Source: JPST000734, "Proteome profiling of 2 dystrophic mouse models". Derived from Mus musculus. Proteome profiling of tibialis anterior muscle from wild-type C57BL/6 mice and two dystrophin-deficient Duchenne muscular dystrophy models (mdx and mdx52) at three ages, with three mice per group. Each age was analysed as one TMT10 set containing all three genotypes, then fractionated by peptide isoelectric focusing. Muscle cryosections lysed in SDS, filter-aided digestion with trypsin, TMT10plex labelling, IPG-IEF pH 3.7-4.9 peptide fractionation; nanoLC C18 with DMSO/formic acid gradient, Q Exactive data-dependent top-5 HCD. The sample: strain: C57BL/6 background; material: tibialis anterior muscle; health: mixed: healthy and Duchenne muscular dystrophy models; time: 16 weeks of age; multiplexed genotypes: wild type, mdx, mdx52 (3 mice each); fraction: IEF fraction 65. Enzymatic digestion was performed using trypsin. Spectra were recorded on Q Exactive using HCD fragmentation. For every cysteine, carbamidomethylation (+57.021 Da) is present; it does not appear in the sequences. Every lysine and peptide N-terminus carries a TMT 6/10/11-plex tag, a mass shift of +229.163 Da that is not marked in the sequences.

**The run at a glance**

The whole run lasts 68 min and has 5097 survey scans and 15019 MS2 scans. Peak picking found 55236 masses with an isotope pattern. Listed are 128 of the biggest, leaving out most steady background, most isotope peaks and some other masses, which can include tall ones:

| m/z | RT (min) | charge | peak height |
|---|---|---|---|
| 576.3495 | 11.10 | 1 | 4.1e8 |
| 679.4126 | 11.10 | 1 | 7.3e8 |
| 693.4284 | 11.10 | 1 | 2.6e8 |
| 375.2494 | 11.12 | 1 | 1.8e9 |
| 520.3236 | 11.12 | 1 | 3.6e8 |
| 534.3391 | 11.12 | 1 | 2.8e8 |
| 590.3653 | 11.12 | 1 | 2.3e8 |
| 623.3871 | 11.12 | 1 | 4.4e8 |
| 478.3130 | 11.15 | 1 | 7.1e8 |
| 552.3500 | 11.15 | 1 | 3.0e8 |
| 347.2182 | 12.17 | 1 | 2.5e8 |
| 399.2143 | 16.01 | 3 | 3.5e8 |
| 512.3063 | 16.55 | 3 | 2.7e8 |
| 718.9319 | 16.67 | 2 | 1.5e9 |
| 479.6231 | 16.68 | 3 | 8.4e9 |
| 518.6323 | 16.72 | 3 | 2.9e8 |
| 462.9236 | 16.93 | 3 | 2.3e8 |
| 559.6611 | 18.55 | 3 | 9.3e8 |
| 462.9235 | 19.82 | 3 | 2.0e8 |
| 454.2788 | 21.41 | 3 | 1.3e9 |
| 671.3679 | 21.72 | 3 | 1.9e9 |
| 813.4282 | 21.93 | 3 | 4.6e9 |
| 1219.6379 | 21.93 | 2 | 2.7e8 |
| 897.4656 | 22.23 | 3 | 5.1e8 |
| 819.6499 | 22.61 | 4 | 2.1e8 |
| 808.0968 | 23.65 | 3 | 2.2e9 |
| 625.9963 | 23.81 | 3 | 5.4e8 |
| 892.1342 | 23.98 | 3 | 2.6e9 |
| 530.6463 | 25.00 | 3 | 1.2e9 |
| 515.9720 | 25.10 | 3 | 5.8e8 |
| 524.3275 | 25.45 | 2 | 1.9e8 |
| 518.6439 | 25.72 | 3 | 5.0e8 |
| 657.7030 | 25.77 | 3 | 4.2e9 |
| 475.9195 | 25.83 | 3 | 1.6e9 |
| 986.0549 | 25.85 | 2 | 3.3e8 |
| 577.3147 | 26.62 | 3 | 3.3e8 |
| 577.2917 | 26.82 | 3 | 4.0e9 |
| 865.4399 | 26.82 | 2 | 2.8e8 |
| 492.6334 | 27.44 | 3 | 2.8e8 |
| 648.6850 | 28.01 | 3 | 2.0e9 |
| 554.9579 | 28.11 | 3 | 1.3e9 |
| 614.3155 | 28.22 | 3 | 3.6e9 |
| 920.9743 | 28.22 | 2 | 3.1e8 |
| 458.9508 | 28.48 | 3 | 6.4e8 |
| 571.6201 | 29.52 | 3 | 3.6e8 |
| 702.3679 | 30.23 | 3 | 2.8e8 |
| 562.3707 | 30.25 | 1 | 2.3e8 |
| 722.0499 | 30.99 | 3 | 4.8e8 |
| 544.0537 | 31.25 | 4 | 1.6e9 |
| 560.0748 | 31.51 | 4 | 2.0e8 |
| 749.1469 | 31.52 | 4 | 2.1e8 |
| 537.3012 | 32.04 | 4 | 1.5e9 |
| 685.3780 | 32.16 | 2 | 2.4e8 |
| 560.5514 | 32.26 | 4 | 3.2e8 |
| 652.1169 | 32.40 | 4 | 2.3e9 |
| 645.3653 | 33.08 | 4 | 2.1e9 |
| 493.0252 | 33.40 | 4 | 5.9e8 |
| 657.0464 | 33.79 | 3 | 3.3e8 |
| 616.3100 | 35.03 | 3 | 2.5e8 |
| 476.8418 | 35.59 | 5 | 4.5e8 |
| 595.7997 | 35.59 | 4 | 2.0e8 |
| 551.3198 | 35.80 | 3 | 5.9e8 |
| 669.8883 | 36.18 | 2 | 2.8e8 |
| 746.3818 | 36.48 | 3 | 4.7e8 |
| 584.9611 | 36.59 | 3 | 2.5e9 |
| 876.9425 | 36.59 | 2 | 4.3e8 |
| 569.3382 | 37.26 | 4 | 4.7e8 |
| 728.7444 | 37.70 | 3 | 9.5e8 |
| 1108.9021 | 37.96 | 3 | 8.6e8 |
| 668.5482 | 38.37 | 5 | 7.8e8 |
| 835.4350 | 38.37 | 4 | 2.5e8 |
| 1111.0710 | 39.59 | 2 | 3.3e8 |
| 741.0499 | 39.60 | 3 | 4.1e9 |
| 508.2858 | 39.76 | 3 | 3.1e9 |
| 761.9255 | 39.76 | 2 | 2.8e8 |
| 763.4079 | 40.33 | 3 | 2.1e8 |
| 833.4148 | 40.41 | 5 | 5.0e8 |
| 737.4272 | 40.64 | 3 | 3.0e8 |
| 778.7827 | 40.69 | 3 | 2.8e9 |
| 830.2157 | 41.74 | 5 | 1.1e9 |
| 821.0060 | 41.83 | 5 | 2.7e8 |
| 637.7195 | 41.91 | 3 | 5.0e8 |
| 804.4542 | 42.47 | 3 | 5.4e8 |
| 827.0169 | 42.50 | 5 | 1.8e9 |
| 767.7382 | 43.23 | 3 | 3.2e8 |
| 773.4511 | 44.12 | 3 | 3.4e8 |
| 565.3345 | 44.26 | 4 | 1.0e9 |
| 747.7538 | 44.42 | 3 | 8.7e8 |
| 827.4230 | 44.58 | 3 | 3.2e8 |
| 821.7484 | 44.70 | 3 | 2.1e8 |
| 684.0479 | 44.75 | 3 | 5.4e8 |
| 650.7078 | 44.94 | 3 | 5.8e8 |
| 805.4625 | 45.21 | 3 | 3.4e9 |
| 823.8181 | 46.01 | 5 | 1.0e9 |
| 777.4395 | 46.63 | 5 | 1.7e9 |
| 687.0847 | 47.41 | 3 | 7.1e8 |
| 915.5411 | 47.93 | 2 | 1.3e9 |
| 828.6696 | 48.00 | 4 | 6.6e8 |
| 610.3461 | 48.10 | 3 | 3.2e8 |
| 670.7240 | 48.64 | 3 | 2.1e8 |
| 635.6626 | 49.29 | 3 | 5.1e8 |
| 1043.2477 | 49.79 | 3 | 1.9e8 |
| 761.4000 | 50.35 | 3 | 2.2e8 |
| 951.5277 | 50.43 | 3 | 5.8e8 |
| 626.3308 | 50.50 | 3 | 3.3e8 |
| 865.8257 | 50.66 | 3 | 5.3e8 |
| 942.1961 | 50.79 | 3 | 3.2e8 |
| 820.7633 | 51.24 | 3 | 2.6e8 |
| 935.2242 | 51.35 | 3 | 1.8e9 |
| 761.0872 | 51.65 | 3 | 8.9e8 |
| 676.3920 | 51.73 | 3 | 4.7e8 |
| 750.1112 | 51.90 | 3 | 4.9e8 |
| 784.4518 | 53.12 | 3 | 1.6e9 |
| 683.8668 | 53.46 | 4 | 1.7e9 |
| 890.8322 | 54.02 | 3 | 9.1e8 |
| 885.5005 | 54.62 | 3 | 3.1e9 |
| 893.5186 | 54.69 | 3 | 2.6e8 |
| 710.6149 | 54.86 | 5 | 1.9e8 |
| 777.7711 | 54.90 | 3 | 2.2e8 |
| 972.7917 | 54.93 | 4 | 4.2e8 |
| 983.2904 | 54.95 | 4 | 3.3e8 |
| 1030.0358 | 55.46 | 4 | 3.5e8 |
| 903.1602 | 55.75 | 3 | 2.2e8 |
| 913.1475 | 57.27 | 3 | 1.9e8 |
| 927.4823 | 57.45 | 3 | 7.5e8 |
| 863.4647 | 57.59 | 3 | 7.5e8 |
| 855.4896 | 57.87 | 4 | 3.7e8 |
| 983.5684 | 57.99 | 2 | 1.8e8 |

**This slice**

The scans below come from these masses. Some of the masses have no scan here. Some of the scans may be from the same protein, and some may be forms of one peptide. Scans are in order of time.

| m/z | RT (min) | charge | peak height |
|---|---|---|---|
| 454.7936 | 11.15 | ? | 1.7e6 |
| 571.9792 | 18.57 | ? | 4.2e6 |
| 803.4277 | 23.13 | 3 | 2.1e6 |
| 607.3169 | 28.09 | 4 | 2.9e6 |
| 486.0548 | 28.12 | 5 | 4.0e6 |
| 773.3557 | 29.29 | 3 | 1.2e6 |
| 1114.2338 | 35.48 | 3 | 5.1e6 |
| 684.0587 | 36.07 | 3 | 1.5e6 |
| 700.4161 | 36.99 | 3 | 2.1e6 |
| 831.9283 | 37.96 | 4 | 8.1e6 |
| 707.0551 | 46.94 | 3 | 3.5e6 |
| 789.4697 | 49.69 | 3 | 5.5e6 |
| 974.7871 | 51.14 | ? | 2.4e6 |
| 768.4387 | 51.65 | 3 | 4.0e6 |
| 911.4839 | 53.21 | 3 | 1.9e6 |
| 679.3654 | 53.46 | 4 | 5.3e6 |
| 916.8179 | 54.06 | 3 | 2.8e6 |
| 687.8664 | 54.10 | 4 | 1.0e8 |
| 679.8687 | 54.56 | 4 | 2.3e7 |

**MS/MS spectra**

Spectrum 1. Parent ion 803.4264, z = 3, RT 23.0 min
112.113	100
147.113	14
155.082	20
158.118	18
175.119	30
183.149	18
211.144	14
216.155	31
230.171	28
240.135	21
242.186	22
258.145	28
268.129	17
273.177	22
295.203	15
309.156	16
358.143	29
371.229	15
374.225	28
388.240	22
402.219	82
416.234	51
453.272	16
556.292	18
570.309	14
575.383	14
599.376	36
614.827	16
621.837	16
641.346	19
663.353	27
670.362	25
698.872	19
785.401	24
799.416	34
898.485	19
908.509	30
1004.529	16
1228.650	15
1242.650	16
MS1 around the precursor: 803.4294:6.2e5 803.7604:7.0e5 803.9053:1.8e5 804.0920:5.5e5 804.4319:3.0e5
Fragment ions: 175.119: y1, 230.171: tag ion, 295.203: y3 2+, 309.156: internal GPPG, 388.240: a2, 416.234: b2, 570.309: b4, 621.837: y10 2+, 670.362: y11 2+, 698.872: y12 2+
Sequence: GEPGSVGAQGPPGPSGEEGKR (fairly confident)
Protein: Collagen alpha-2(I) chain (Col1a2, Q01149)

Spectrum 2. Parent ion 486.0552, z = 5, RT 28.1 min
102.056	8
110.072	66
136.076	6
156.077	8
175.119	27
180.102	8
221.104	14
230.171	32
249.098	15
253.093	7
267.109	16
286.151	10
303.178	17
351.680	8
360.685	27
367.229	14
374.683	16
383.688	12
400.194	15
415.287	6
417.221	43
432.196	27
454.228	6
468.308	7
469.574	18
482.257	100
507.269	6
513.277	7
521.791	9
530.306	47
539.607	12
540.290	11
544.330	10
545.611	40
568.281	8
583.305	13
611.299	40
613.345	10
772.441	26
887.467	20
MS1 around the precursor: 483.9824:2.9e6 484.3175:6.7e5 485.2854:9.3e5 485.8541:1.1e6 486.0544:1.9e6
Fragment ions: 102.056: immonium E, 110.072: immonium H, 175.119: y1, 230.171: tag ion, 249.098: internal EH-H2O, 253.093: internal HN(deam), 267.109: internal EH, 286.151: y2-NH3, 303.178: y2, 367.229: b1, 374.683: b4 2+, 400.194: y3-NH3, 415.287: internal GK, 417.221: y3, 432.196: b5 2+, 469.574: b8 3+, 482.257: b2, 507.269: b9 3+, 513.277: y4-NH3, 530.306: y4, 544.330: internal GKE, 545.611: b10 3+, 583.305: b11 3+, 611.299: b3, 613.345: y5-CH4SO
Sequence: HDEHN(deam)GKELDLM(ox)INQR as its M+2 isotope (fairly confident)
Protein: Protein phosphatase 1 regulatory subunit 3A (Ppp1r3a, Q99MR9)

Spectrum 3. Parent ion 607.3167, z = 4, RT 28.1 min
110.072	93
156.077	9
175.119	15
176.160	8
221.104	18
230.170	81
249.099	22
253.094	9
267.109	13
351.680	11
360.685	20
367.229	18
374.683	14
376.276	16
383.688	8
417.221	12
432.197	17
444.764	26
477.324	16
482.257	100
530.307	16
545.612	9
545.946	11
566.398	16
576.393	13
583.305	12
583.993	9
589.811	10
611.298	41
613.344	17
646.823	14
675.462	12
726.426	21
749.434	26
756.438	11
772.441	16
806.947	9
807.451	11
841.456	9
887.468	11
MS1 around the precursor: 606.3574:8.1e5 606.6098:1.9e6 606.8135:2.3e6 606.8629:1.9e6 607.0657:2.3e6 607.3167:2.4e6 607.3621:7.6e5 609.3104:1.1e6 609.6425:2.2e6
Fragment ions: 110.072: immonium H, 175.119: y1, 230.170: tag ion, 249.099: internal EH-H2O, 253.094: internal HN(deam), 267.109: internal EH, 367.229: b1, 374.683: b4 2+, 417.221: y3, 432.197: b5 2+, 482.257: b2, 530.307: y4, 545.612: b10 3+, 545.946: b10 3+ M+1, 583.305: b11 3+, 611.298: b3, 613.344: y5-CH4SO, 726.426: y6-CH4SO, 841.456: y7-CH4SO
Sequence: HDEHN(deam)GKELDLM(ox)INQR as its M+2 isotope (tentative)
Protein: Protein phosphatase 1 regulatory subunit 3A (Ppp1r3a, Q99MR9), if the peptide is right

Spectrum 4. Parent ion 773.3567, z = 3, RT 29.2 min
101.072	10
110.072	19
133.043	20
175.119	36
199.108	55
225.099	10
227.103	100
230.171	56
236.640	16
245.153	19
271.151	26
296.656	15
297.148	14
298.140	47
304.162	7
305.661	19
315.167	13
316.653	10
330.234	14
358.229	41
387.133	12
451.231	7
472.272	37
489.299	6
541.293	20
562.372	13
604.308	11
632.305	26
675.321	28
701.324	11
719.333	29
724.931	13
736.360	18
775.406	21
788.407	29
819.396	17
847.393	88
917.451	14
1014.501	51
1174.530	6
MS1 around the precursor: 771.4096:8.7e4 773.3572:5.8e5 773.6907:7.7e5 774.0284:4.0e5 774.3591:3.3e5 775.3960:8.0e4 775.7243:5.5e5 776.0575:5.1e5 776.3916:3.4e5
Fragment ions: 101.072: immonium Q, 110.072: immonium H, 133.043: immonium C(cam), 175.119: y1, 199.108: internal PE-CO, 225.099: internal SH, 227.103: internal PE, 230.171: tag ion, 298.140: internal PEA, 304.162: y2, 330.234: a1, 358.229: b1, 387.133: internal CPE, 451.231: y3, 472.272: b2, 604.308: a3, 632.305: b3, 675.321: y5, 701.324: b4-H2O, 719.333: b4, 788.407: y6, 819.396: a5, 847.393: b5, 917.451: y7, 1014.501: y8, 1174.530: y9
Sequence: QNCSQPEACPEISHFER (confident)
Protein: Interleukin-6 receptor subunit beta (Il6st, Q00560)

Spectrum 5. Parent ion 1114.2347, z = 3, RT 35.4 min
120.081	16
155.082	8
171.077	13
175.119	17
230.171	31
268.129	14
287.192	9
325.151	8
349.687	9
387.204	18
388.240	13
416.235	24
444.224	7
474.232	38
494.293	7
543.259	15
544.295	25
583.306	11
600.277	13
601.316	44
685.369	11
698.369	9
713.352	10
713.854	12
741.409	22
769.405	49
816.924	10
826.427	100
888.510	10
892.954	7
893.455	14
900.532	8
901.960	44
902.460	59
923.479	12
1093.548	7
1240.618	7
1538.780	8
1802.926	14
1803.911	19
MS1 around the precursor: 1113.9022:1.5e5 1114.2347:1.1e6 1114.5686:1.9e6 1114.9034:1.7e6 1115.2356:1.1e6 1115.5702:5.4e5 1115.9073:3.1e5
Fragment ions: 120.081: immonium F, 155.082: internal GP, 171.077: internal P(ox)G, 175.119: y1, 230.171: tag ion, 268.129: internal GPP(ox), 287.192: b1, 325.151: internal GPP(ox)G, 388.240: a2, 416.235: b2, 474.232: y4, 494.293: y7 2+, 543.259: internal PP(ox)GFQ, 544.295: b3, 583.306: b4-H2O, 600.277: internal PP(ox)GFQG, 601.316: b4, 698.369: b5, 741.409: a6, 769.405: b6, 816.924: y14 2+, 826.427: b7, 888.510: y6, 892.954: y16-H2O 2+, 893.455: y16-H2O 2+ M+1, 901.960: y16 2+, 902.460: y16 2+ M+1, 923.479: b8, 1093.548: b10, 1240.618: b11, 1538.780: b14, 1802.926: y16
Sequence: GEQGPAGPP(ox)GFQGLP(ox)GP(ox)SGTTGEVGKP(ox)GER (leaning)
Protein: Collagen alpha-2(I) chain (Col1a2, Q01149), if the peptide is right

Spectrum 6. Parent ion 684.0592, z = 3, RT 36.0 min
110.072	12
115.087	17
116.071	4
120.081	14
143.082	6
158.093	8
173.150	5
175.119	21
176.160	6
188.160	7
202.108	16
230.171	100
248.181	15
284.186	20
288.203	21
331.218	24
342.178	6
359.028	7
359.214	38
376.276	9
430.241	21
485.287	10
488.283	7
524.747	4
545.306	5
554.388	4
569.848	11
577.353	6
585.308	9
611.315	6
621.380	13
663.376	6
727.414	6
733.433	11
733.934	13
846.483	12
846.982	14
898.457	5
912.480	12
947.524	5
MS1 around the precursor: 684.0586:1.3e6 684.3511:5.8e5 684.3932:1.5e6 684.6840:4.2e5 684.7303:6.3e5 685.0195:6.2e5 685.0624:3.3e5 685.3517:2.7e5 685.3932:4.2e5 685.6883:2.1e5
Fragment ions: 158.093: y1-NH3, 175.119: y1, 230.171: tag ion, 331.218: a1, 342.178: y3-NH3, 359.214: b1, 430.241: y4, 554.388: internal PVK, 569.848: b6 2+, 585.308: b3, 733.433: y11 2+, 733.934: y11 2+ M+1, 846.483: b11 2+, 846.982: b11 2+ M+1, 912.480: y8
Sequence: EPEPVKPLE(me)EAPSR (doubtful); or EPEPVKPLEE(me)APSR (doubtful)
The site of the modification is ambiguous.
Protein: Protein phosphatase 1 regulatory subunit 3A (Ppp1r3a, Q99MR9), if the peptide is right

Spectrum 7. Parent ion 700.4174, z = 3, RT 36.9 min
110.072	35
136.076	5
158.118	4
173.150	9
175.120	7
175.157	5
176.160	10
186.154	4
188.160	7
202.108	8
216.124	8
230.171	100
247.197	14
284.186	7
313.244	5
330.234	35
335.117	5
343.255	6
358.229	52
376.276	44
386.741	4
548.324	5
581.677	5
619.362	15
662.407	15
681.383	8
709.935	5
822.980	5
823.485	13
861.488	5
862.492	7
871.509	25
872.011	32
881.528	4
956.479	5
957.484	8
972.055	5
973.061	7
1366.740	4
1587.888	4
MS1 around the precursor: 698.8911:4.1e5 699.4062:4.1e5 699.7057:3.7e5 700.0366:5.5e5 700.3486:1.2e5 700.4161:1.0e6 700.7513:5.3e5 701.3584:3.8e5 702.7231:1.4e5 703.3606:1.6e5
Fragment ions: 230.171: tag ion, 330.234: a1, 358.229: b1, 376.276: y1, 548.324: y3, 619.362: y4, 681.383: b4, 709.935: y9 2+, 822.980: y11 2+, 861.488: y6, 862.492: b12 2+, 871.509: y12 2+, 872.011: y12 2+ M+1, 881.528: internal PPESLK
Sequence: QPPESLKLEAGDK (confident)
Protein: NADH dehydrogenase [ubiquinone] iron-sulfur protein 3, mitochondrial (Ndufs3, Q9DCT2)

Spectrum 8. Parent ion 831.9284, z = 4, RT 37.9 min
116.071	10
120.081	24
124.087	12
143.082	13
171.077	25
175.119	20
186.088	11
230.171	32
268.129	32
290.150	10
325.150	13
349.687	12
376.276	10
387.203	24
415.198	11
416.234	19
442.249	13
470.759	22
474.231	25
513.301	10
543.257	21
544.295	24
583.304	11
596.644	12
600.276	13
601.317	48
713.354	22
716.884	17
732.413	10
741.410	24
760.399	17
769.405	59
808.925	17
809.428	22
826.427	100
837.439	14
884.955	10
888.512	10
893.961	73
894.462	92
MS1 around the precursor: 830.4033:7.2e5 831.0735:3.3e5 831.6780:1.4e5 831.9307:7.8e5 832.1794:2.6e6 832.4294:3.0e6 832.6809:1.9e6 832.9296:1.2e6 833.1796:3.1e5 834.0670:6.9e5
Fragment ions: 120.081: immonium F, 143.082: internal P(ox)G-CO, 171.077: internal P(ox)G, 175.119: y1, 186.088: internal QG, 230.171: tag ion, 268.129: internal GPP(ox), 325.150: internal GPP(ox)G, 415.198: internal PP(ox)GF, 416.234: b2, 474.231: y4, 543.257: internal PP(ox)GFQ, 544.295: b3, 583.304: b4-H2O, 600.276: internal PP(ox)GFQG, 601.317: b4, 716.884: y12 2+, 741.410: a6, 760.399: y13 2+, 769.405: b6, 808.925: y14 2+, 809.428: y14 2+ M+1, 826.427: b7, 837.439: y15 2+, 884.955: y16-H2O 2+, 888.512: y6, 893.961: y16 2+, 894.462: y16 2+ M+1
Sequence: GEQGPAGPP(ox)GFQGLP(ox)GPSGTTGEVGKP(ox)GER (doubtful)
Protein: Collagen alpha-2(I) chain (Col1a2, Q01149), if the peptide is right

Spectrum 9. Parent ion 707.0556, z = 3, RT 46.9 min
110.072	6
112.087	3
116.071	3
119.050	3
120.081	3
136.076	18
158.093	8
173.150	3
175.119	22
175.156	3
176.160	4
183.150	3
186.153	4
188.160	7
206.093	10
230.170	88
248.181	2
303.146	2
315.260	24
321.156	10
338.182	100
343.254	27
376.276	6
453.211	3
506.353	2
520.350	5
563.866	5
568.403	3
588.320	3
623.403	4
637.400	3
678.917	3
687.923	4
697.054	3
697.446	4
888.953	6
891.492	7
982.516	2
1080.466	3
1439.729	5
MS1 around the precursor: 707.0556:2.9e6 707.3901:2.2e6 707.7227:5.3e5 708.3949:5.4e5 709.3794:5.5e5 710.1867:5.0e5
Fragment ions: 112.087: immonium R-NH3, 120.081: immonium F, 136.076: immonium Y, 158.093: y1-NH3, 175.119: y1, 230.170: tag ion, 315.260: a1, 321.156: y2-NH3, 338.182: y2, 343.254: b1, 453.211: y3, 520.350: b5 2+, 563.866: b6 2+, 568.403: internal PLK, 637.400: b7 2+, 678.917: b8-H2O 2+, 687.923: b8 2+, 697.446: internal PLKE, 888.953: y12 2+, 891.492: b11 2+, 1080.466: y8
Sequence: LPLKESFTYEDYR (confident)
Protein: Actin-histidine N-methyltransferase (Setd3, Q91WC0)

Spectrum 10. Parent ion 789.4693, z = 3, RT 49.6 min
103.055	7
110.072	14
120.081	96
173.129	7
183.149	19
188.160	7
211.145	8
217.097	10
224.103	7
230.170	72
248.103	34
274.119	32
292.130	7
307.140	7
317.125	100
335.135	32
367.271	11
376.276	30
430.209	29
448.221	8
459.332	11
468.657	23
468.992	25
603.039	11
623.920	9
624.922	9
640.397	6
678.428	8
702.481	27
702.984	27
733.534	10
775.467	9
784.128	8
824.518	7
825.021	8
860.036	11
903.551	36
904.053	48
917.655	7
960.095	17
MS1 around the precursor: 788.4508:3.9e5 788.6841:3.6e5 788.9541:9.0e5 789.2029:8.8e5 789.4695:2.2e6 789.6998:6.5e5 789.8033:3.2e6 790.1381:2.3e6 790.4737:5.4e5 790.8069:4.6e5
Fragment ions: 230.170: tag ion, 367.271: y2 2+, 376.276: y1, 459.332: y4 2+, 733.534: y2, 917.655: y4
Sequence: SIESETVRTSEAIKK as its M+1 isotope (leaning)
Protein: Mitochondrial import inner membrane translocase subunit TIM44 (Timm44, O35857), if the peptide is right

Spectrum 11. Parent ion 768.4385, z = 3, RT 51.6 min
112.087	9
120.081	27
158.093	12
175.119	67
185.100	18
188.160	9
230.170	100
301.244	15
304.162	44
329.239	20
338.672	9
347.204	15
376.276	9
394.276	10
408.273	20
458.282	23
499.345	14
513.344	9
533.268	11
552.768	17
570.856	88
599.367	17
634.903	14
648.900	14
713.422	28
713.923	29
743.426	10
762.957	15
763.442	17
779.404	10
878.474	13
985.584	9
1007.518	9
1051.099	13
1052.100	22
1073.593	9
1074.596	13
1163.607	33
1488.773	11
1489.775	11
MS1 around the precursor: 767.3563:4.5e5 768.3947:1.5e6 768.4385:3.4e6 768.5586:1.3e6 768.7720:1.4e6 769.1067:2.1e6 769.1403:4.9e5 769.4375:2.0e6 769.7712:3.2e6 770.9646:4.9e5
Fragment ions: 112.087: immonium R-NH3, 120.081: immonium F, 158.093: y1-NH3, 175.119: y1, 230.170: tag ion, 301.244: a1, 329.239: b1, 347.204: y3, 408.273: b3 2+, 458.282: b2, 513.344: b5 2+, 533.268: y5, 570.856: b6 2+, 599.367: b7 2+, 648.900: b8 2+, 713.422: b9 2+, 713.923: b9 2+ M+1, 762.957: b10 2+, 779.404: y7, 878.474: y8, 1007.518: y9, 1163.607: y11, 1488.773: y14, 1489.775: y14 M+1
Sequence: VEKPLDGVEVFVGETAR (leaning)

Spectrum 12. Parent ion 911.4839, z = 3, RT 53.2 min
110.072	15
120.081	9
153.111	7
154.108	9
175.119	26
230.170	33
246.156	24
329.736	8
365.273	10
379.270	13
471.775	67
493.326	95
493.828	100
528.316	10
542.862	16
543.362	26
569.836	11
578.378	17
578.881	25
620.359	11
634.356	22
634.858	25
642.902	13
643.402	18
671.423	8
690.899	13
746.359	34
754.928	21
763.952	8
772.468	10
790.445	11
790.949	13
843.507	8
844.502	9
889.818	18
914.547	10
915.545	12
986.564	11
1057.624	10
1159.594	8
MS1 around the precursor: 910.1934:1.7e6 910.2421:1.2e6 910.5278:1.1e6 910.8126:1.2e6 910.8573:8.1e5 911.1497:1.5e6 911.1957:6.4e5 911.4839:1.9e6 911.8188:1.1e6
Fragment ions: 110.072: immonium H, 120.081: immonium F, 175.119: y1, 230.170: tag ion, 246.156: y2, 746.359: y6, 1057.624: b5
Sequence: QNKDLM(ox)ELQALIDSHFEAR (tentative)
Protein: Troponin T, fast skeletal muscle (Tnnt3, Q9QZ47), if the peptide is right

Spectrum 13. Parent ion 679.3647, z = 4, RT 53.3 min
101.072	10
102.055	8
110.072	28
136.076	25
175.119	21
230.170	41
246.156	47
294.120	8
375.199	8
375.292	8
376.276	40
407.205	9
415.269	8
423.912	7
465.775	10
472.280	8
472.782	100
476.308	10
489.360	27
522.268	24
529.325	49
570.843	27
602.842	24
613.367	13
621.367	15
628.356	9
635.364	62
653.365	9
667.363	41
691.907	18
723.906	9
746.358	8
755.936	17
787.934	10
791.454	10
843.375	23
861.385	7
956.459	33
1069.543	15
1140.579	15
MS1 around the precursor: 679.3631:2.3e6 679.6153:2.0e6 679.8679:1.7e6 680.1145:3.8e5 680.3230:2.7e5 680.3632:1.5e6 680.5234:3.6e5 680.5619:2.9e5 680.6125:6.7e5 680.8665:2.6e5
Fragment ions: 101.072: immonium Q, 102.055: immonium E, 110.072: immonium H, 175.119: y1, 230.170: tag ion, 246.156: y2, 375.199: y3, 415.269: b3 2+, 472.782: b4 2+, 522.268: y4, 529.325: b5 2+, 602.842: b6 2+, 667.363: b7 2+, 723.906: b8 2+, 746.358: y6, 787.934: b9 2+, 843.375: y7, 956.459: y8, 1069.543: y9, 1140.579: y10
Sequence: QNKDLM(ox)ELQALID(-h2o)SHFEAR (fairly confident)
Protein: Troponin T, fast skeletal muscle (Tnnt3, Q9QZ47)

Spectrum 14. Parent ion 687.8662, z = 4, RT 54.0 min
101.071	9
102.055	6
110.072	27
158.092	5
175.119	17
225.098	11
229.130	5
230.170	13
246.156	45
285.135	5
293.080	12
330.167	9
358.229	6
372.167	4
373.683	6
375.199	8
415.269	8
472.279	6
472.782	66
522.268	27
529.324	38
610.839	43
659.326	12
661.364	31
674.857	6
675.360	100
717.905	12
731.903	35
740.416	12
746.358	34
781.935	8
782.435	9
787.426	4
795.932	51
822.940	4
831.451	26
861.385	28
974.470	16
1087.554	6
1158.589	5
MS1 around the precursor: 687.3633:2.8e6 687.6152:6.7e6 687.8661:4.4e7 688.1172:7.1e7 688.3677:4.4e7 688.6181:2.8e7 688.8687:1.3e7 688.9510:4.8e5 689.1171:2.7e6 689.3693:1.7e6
Relative to scan 13, the neutral mass is about 34.01 Da heavier. Recurring here: that scan's b3 2+, b4 2+, b5 2+, y1, y2, y3, y4 and y6.
Fragment ions: 101.071: immonium Q, 102.055: immonium E, 110.072: immonium H, 158.092: y1-NH3, 175.119: y1, 225.098: internal SH, 229.130: y2-NH3, 230.170: tag ion, 246.156: y2, 285.135: internal HF, 293.080: internal M(diox)E, 330.167: y5 2+, 358.229: b1, 372.167: internal SHF, 373.683: y6 2+, 375.199: y3, 415.269: b3 2+, 472.782: b4 2+, 522.268: y4, 529.324: b5 2+, 610.839: b6 2+, 659.326: y5, 675.360: b7 2+, 731.903: b8 2+, 746.358: y6, 787.426: b9-NH3 2+, 795.932: b9 2+, 822.940: b10-NH3 2+, 831.451: b10 2+, 861.385: y7, 974.470: y8, 1087.554: y9, 1158.589: y10
Sequence: QNKDLM(diox)ELQALIDSHFEAR (fairly confident)
Protein: Troponin T, fast skeletal muscle (Tnnt3, Q9QZ47)

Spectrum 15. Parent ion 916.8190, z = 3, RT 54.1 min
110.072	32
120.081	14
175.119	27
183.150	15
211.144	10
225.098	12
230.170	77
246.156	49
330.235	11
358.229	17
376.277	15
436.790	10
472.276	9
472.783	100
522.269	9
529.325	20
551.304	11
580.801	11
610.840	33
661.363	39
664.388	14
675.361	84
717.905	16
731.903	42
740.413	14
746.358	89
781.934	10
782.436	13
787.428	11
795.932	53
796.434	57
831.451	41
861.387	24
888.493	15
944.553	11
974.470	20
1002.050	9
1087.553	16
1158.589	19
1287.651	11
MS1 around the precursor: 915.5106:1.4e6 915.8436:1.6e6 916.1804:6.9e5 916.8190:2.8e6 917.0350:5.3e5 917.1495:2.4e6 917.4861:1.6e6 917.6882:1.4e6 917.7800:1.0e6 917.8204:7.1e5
The same neutral mass as scan 14, at another charge and at about the same time. Recurring here: that scan's y1, y2, y4, y6, y7, y8, y9 and y10.
Fragment ions: 110.072: immonium H, 120.081: immonium F, 175.119: y1, 225.098: internal SH, 230.170: tag ion, 246.156: y2, 330.235: a1, 358.229: b1, 472.276: b2, 472.783: b4 2+, 522.269: y4, 529.325: b5 2+, 610.840: b6 2+, 675.361: b7 2+, 731.903: b8 2+, 746.358: y6, 795.932: b9 2+, 796.434: b9 2+ M+1, 831.451: b10 2+, 861.387: y7, 944.553: b4, 974.470: y8, 1002.050: b13 2+, 1087.553: y9, 1158.589: y10
Sequence: QNKDLM(diox)ELQALIDSHFEAR (fairly confident)
Protein: Troponin T, fast skeletal muscle (Tnnt3, Q9QZ47)

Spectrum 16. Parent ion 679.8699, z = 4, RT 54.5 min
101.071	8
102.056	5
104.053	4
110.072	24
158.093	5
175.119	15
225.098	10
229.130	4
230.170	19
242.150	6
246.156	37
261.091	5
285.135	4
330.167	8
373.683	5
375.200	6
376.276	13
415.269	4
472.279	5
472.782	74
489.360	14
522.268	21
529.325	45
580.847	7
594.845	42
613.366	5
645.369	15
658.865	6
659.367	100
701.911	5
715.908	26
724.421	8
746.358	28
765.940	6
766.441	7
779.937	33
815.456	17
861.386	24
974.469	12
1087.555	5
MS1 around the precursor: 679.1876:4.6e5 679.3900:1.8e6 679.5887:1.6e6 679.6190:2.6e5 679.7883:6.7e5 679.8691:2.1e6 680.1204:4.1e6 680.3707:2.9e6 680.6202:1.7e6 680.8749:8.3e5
Relative to scan 15, this peptide measures about 31.98 Da lighter. The peaks in common include scan 15's b5 2+, y1, y2, y4, y6, y7, y8 and y9. Moved by the same mass, divided by the ion's charge: scan 15's b6 2+ to 594.845, b7 2+ to 659.367, b8 2+ to 715.908, b9 2+ to 779.937, b10 2+ to 815.456.
Fragment ions: 101.071: immonium Q, 102.056: immonium E, 104.053: immonium M, 110.072: immonium H, 158.093: y1-NH3, 175.119: y1, 225.098: internal SH, 229.130: y2-NH3, 230.170: tag ion, 242.150: internal LQ, 246.156: y2, 261.091: internal ME, 285.135: internal HF, 330.167: y5 2+, 373.683: y6 2+, 375.200: y3, 415.269: b3 2+, 472.782: b4 2+, 522.268: y4, 529.325: b5 2+, 594.845: b6 2+, 659.367: b7 2+, 715.908: b8 2+, 746.358: y6, 779.937: b9 2+, 815.456: b10 2+, 861.386: y7, 974.469: y8, 1087.555: y9
Sequence: QNKDLMELQALIDSHFEAR (confident)
Protein: Troponin T, fast skeletal muscle (Tnnt3, Q9QZ47)

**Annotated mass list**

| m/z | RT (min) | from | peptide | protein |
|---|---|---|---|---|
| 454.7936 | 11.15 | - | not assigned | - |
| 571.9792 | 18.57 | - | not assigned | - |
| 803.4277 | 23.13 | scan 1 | GEPGSVGAQGPPGPSGEEGKR | Col1a2 |
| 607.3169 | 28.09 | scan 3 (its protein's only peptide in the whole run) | HDEHN(deam)GKELDLM(ox)INQR as its M+2 isotope (only a guess) | Ppp1r3a, if the peptide is right (rests on one peptide) |
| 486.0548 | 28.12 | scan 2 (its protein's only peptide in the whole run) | HDEHN(deam)GKELDLM(ox)INQR as its M+2 isotope | Ppp1r3a (rests on one peptide) |
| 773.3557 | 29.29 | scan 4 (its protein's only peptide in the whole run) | QNCSQPEACPEISHFER | Il6st (rests on one peptide) |
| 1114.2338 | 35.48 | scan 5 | GEQGPAGPP(ox)GFQGLP(ox)GP(ox)SGTTGEVGKP(ox)GER (uncertain) | Col1a2, if the peptide is right |
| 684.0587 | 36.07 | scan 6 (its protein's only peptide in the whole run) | EPEPVKPLE(me)EAPSR (only a guess) | Ppp1r3a, if the peptide is right (rests on one peptide) |
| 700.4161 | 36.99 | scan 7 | QPPESLKLEAGDK | Ndufs3 |
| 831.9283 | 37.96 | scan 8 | GEQGPAGPP(ox)GFQGLP(ox)GPSGTTGEVGKP(ox)GER (only a guess) | Col1a2, if the peptide is right |
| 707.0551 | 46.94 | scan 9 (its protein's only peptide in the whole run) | LPLKESFTYEDYR | Setd3 (rests on one peptide) |
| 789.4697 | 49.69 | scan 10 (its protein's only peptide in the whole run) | SIESETVRTSEAIKK as its M+1 isotope (uncertain) | Timm44, if the peptide is right (rests on one peptide) |
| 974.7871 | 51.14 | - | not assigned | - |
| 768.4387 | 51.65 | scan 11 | VEKPLDGVEVFVGETAR (uncertain) | - |
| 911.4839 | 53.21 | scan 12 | QNKDLM(ox)ELQALIDSHFEAR (uncertain) | Tnnt3, if the peptide is right |
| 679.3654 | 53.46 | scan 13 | QNKDLM(ox)ELQALID(-h2o)SHFEAR | Tnnt3 |
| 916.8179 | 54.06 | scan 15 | QNKDLM(diox)ELQALIDSHFEAR | Tnnt3 |
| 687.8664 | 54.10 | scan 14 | QNKDLM(diox)ELQALIDSHFEAR | Tnnt3 |
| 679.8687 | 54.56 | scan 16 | QNKDLMELQALIDSHFEAR | Tnnt3 |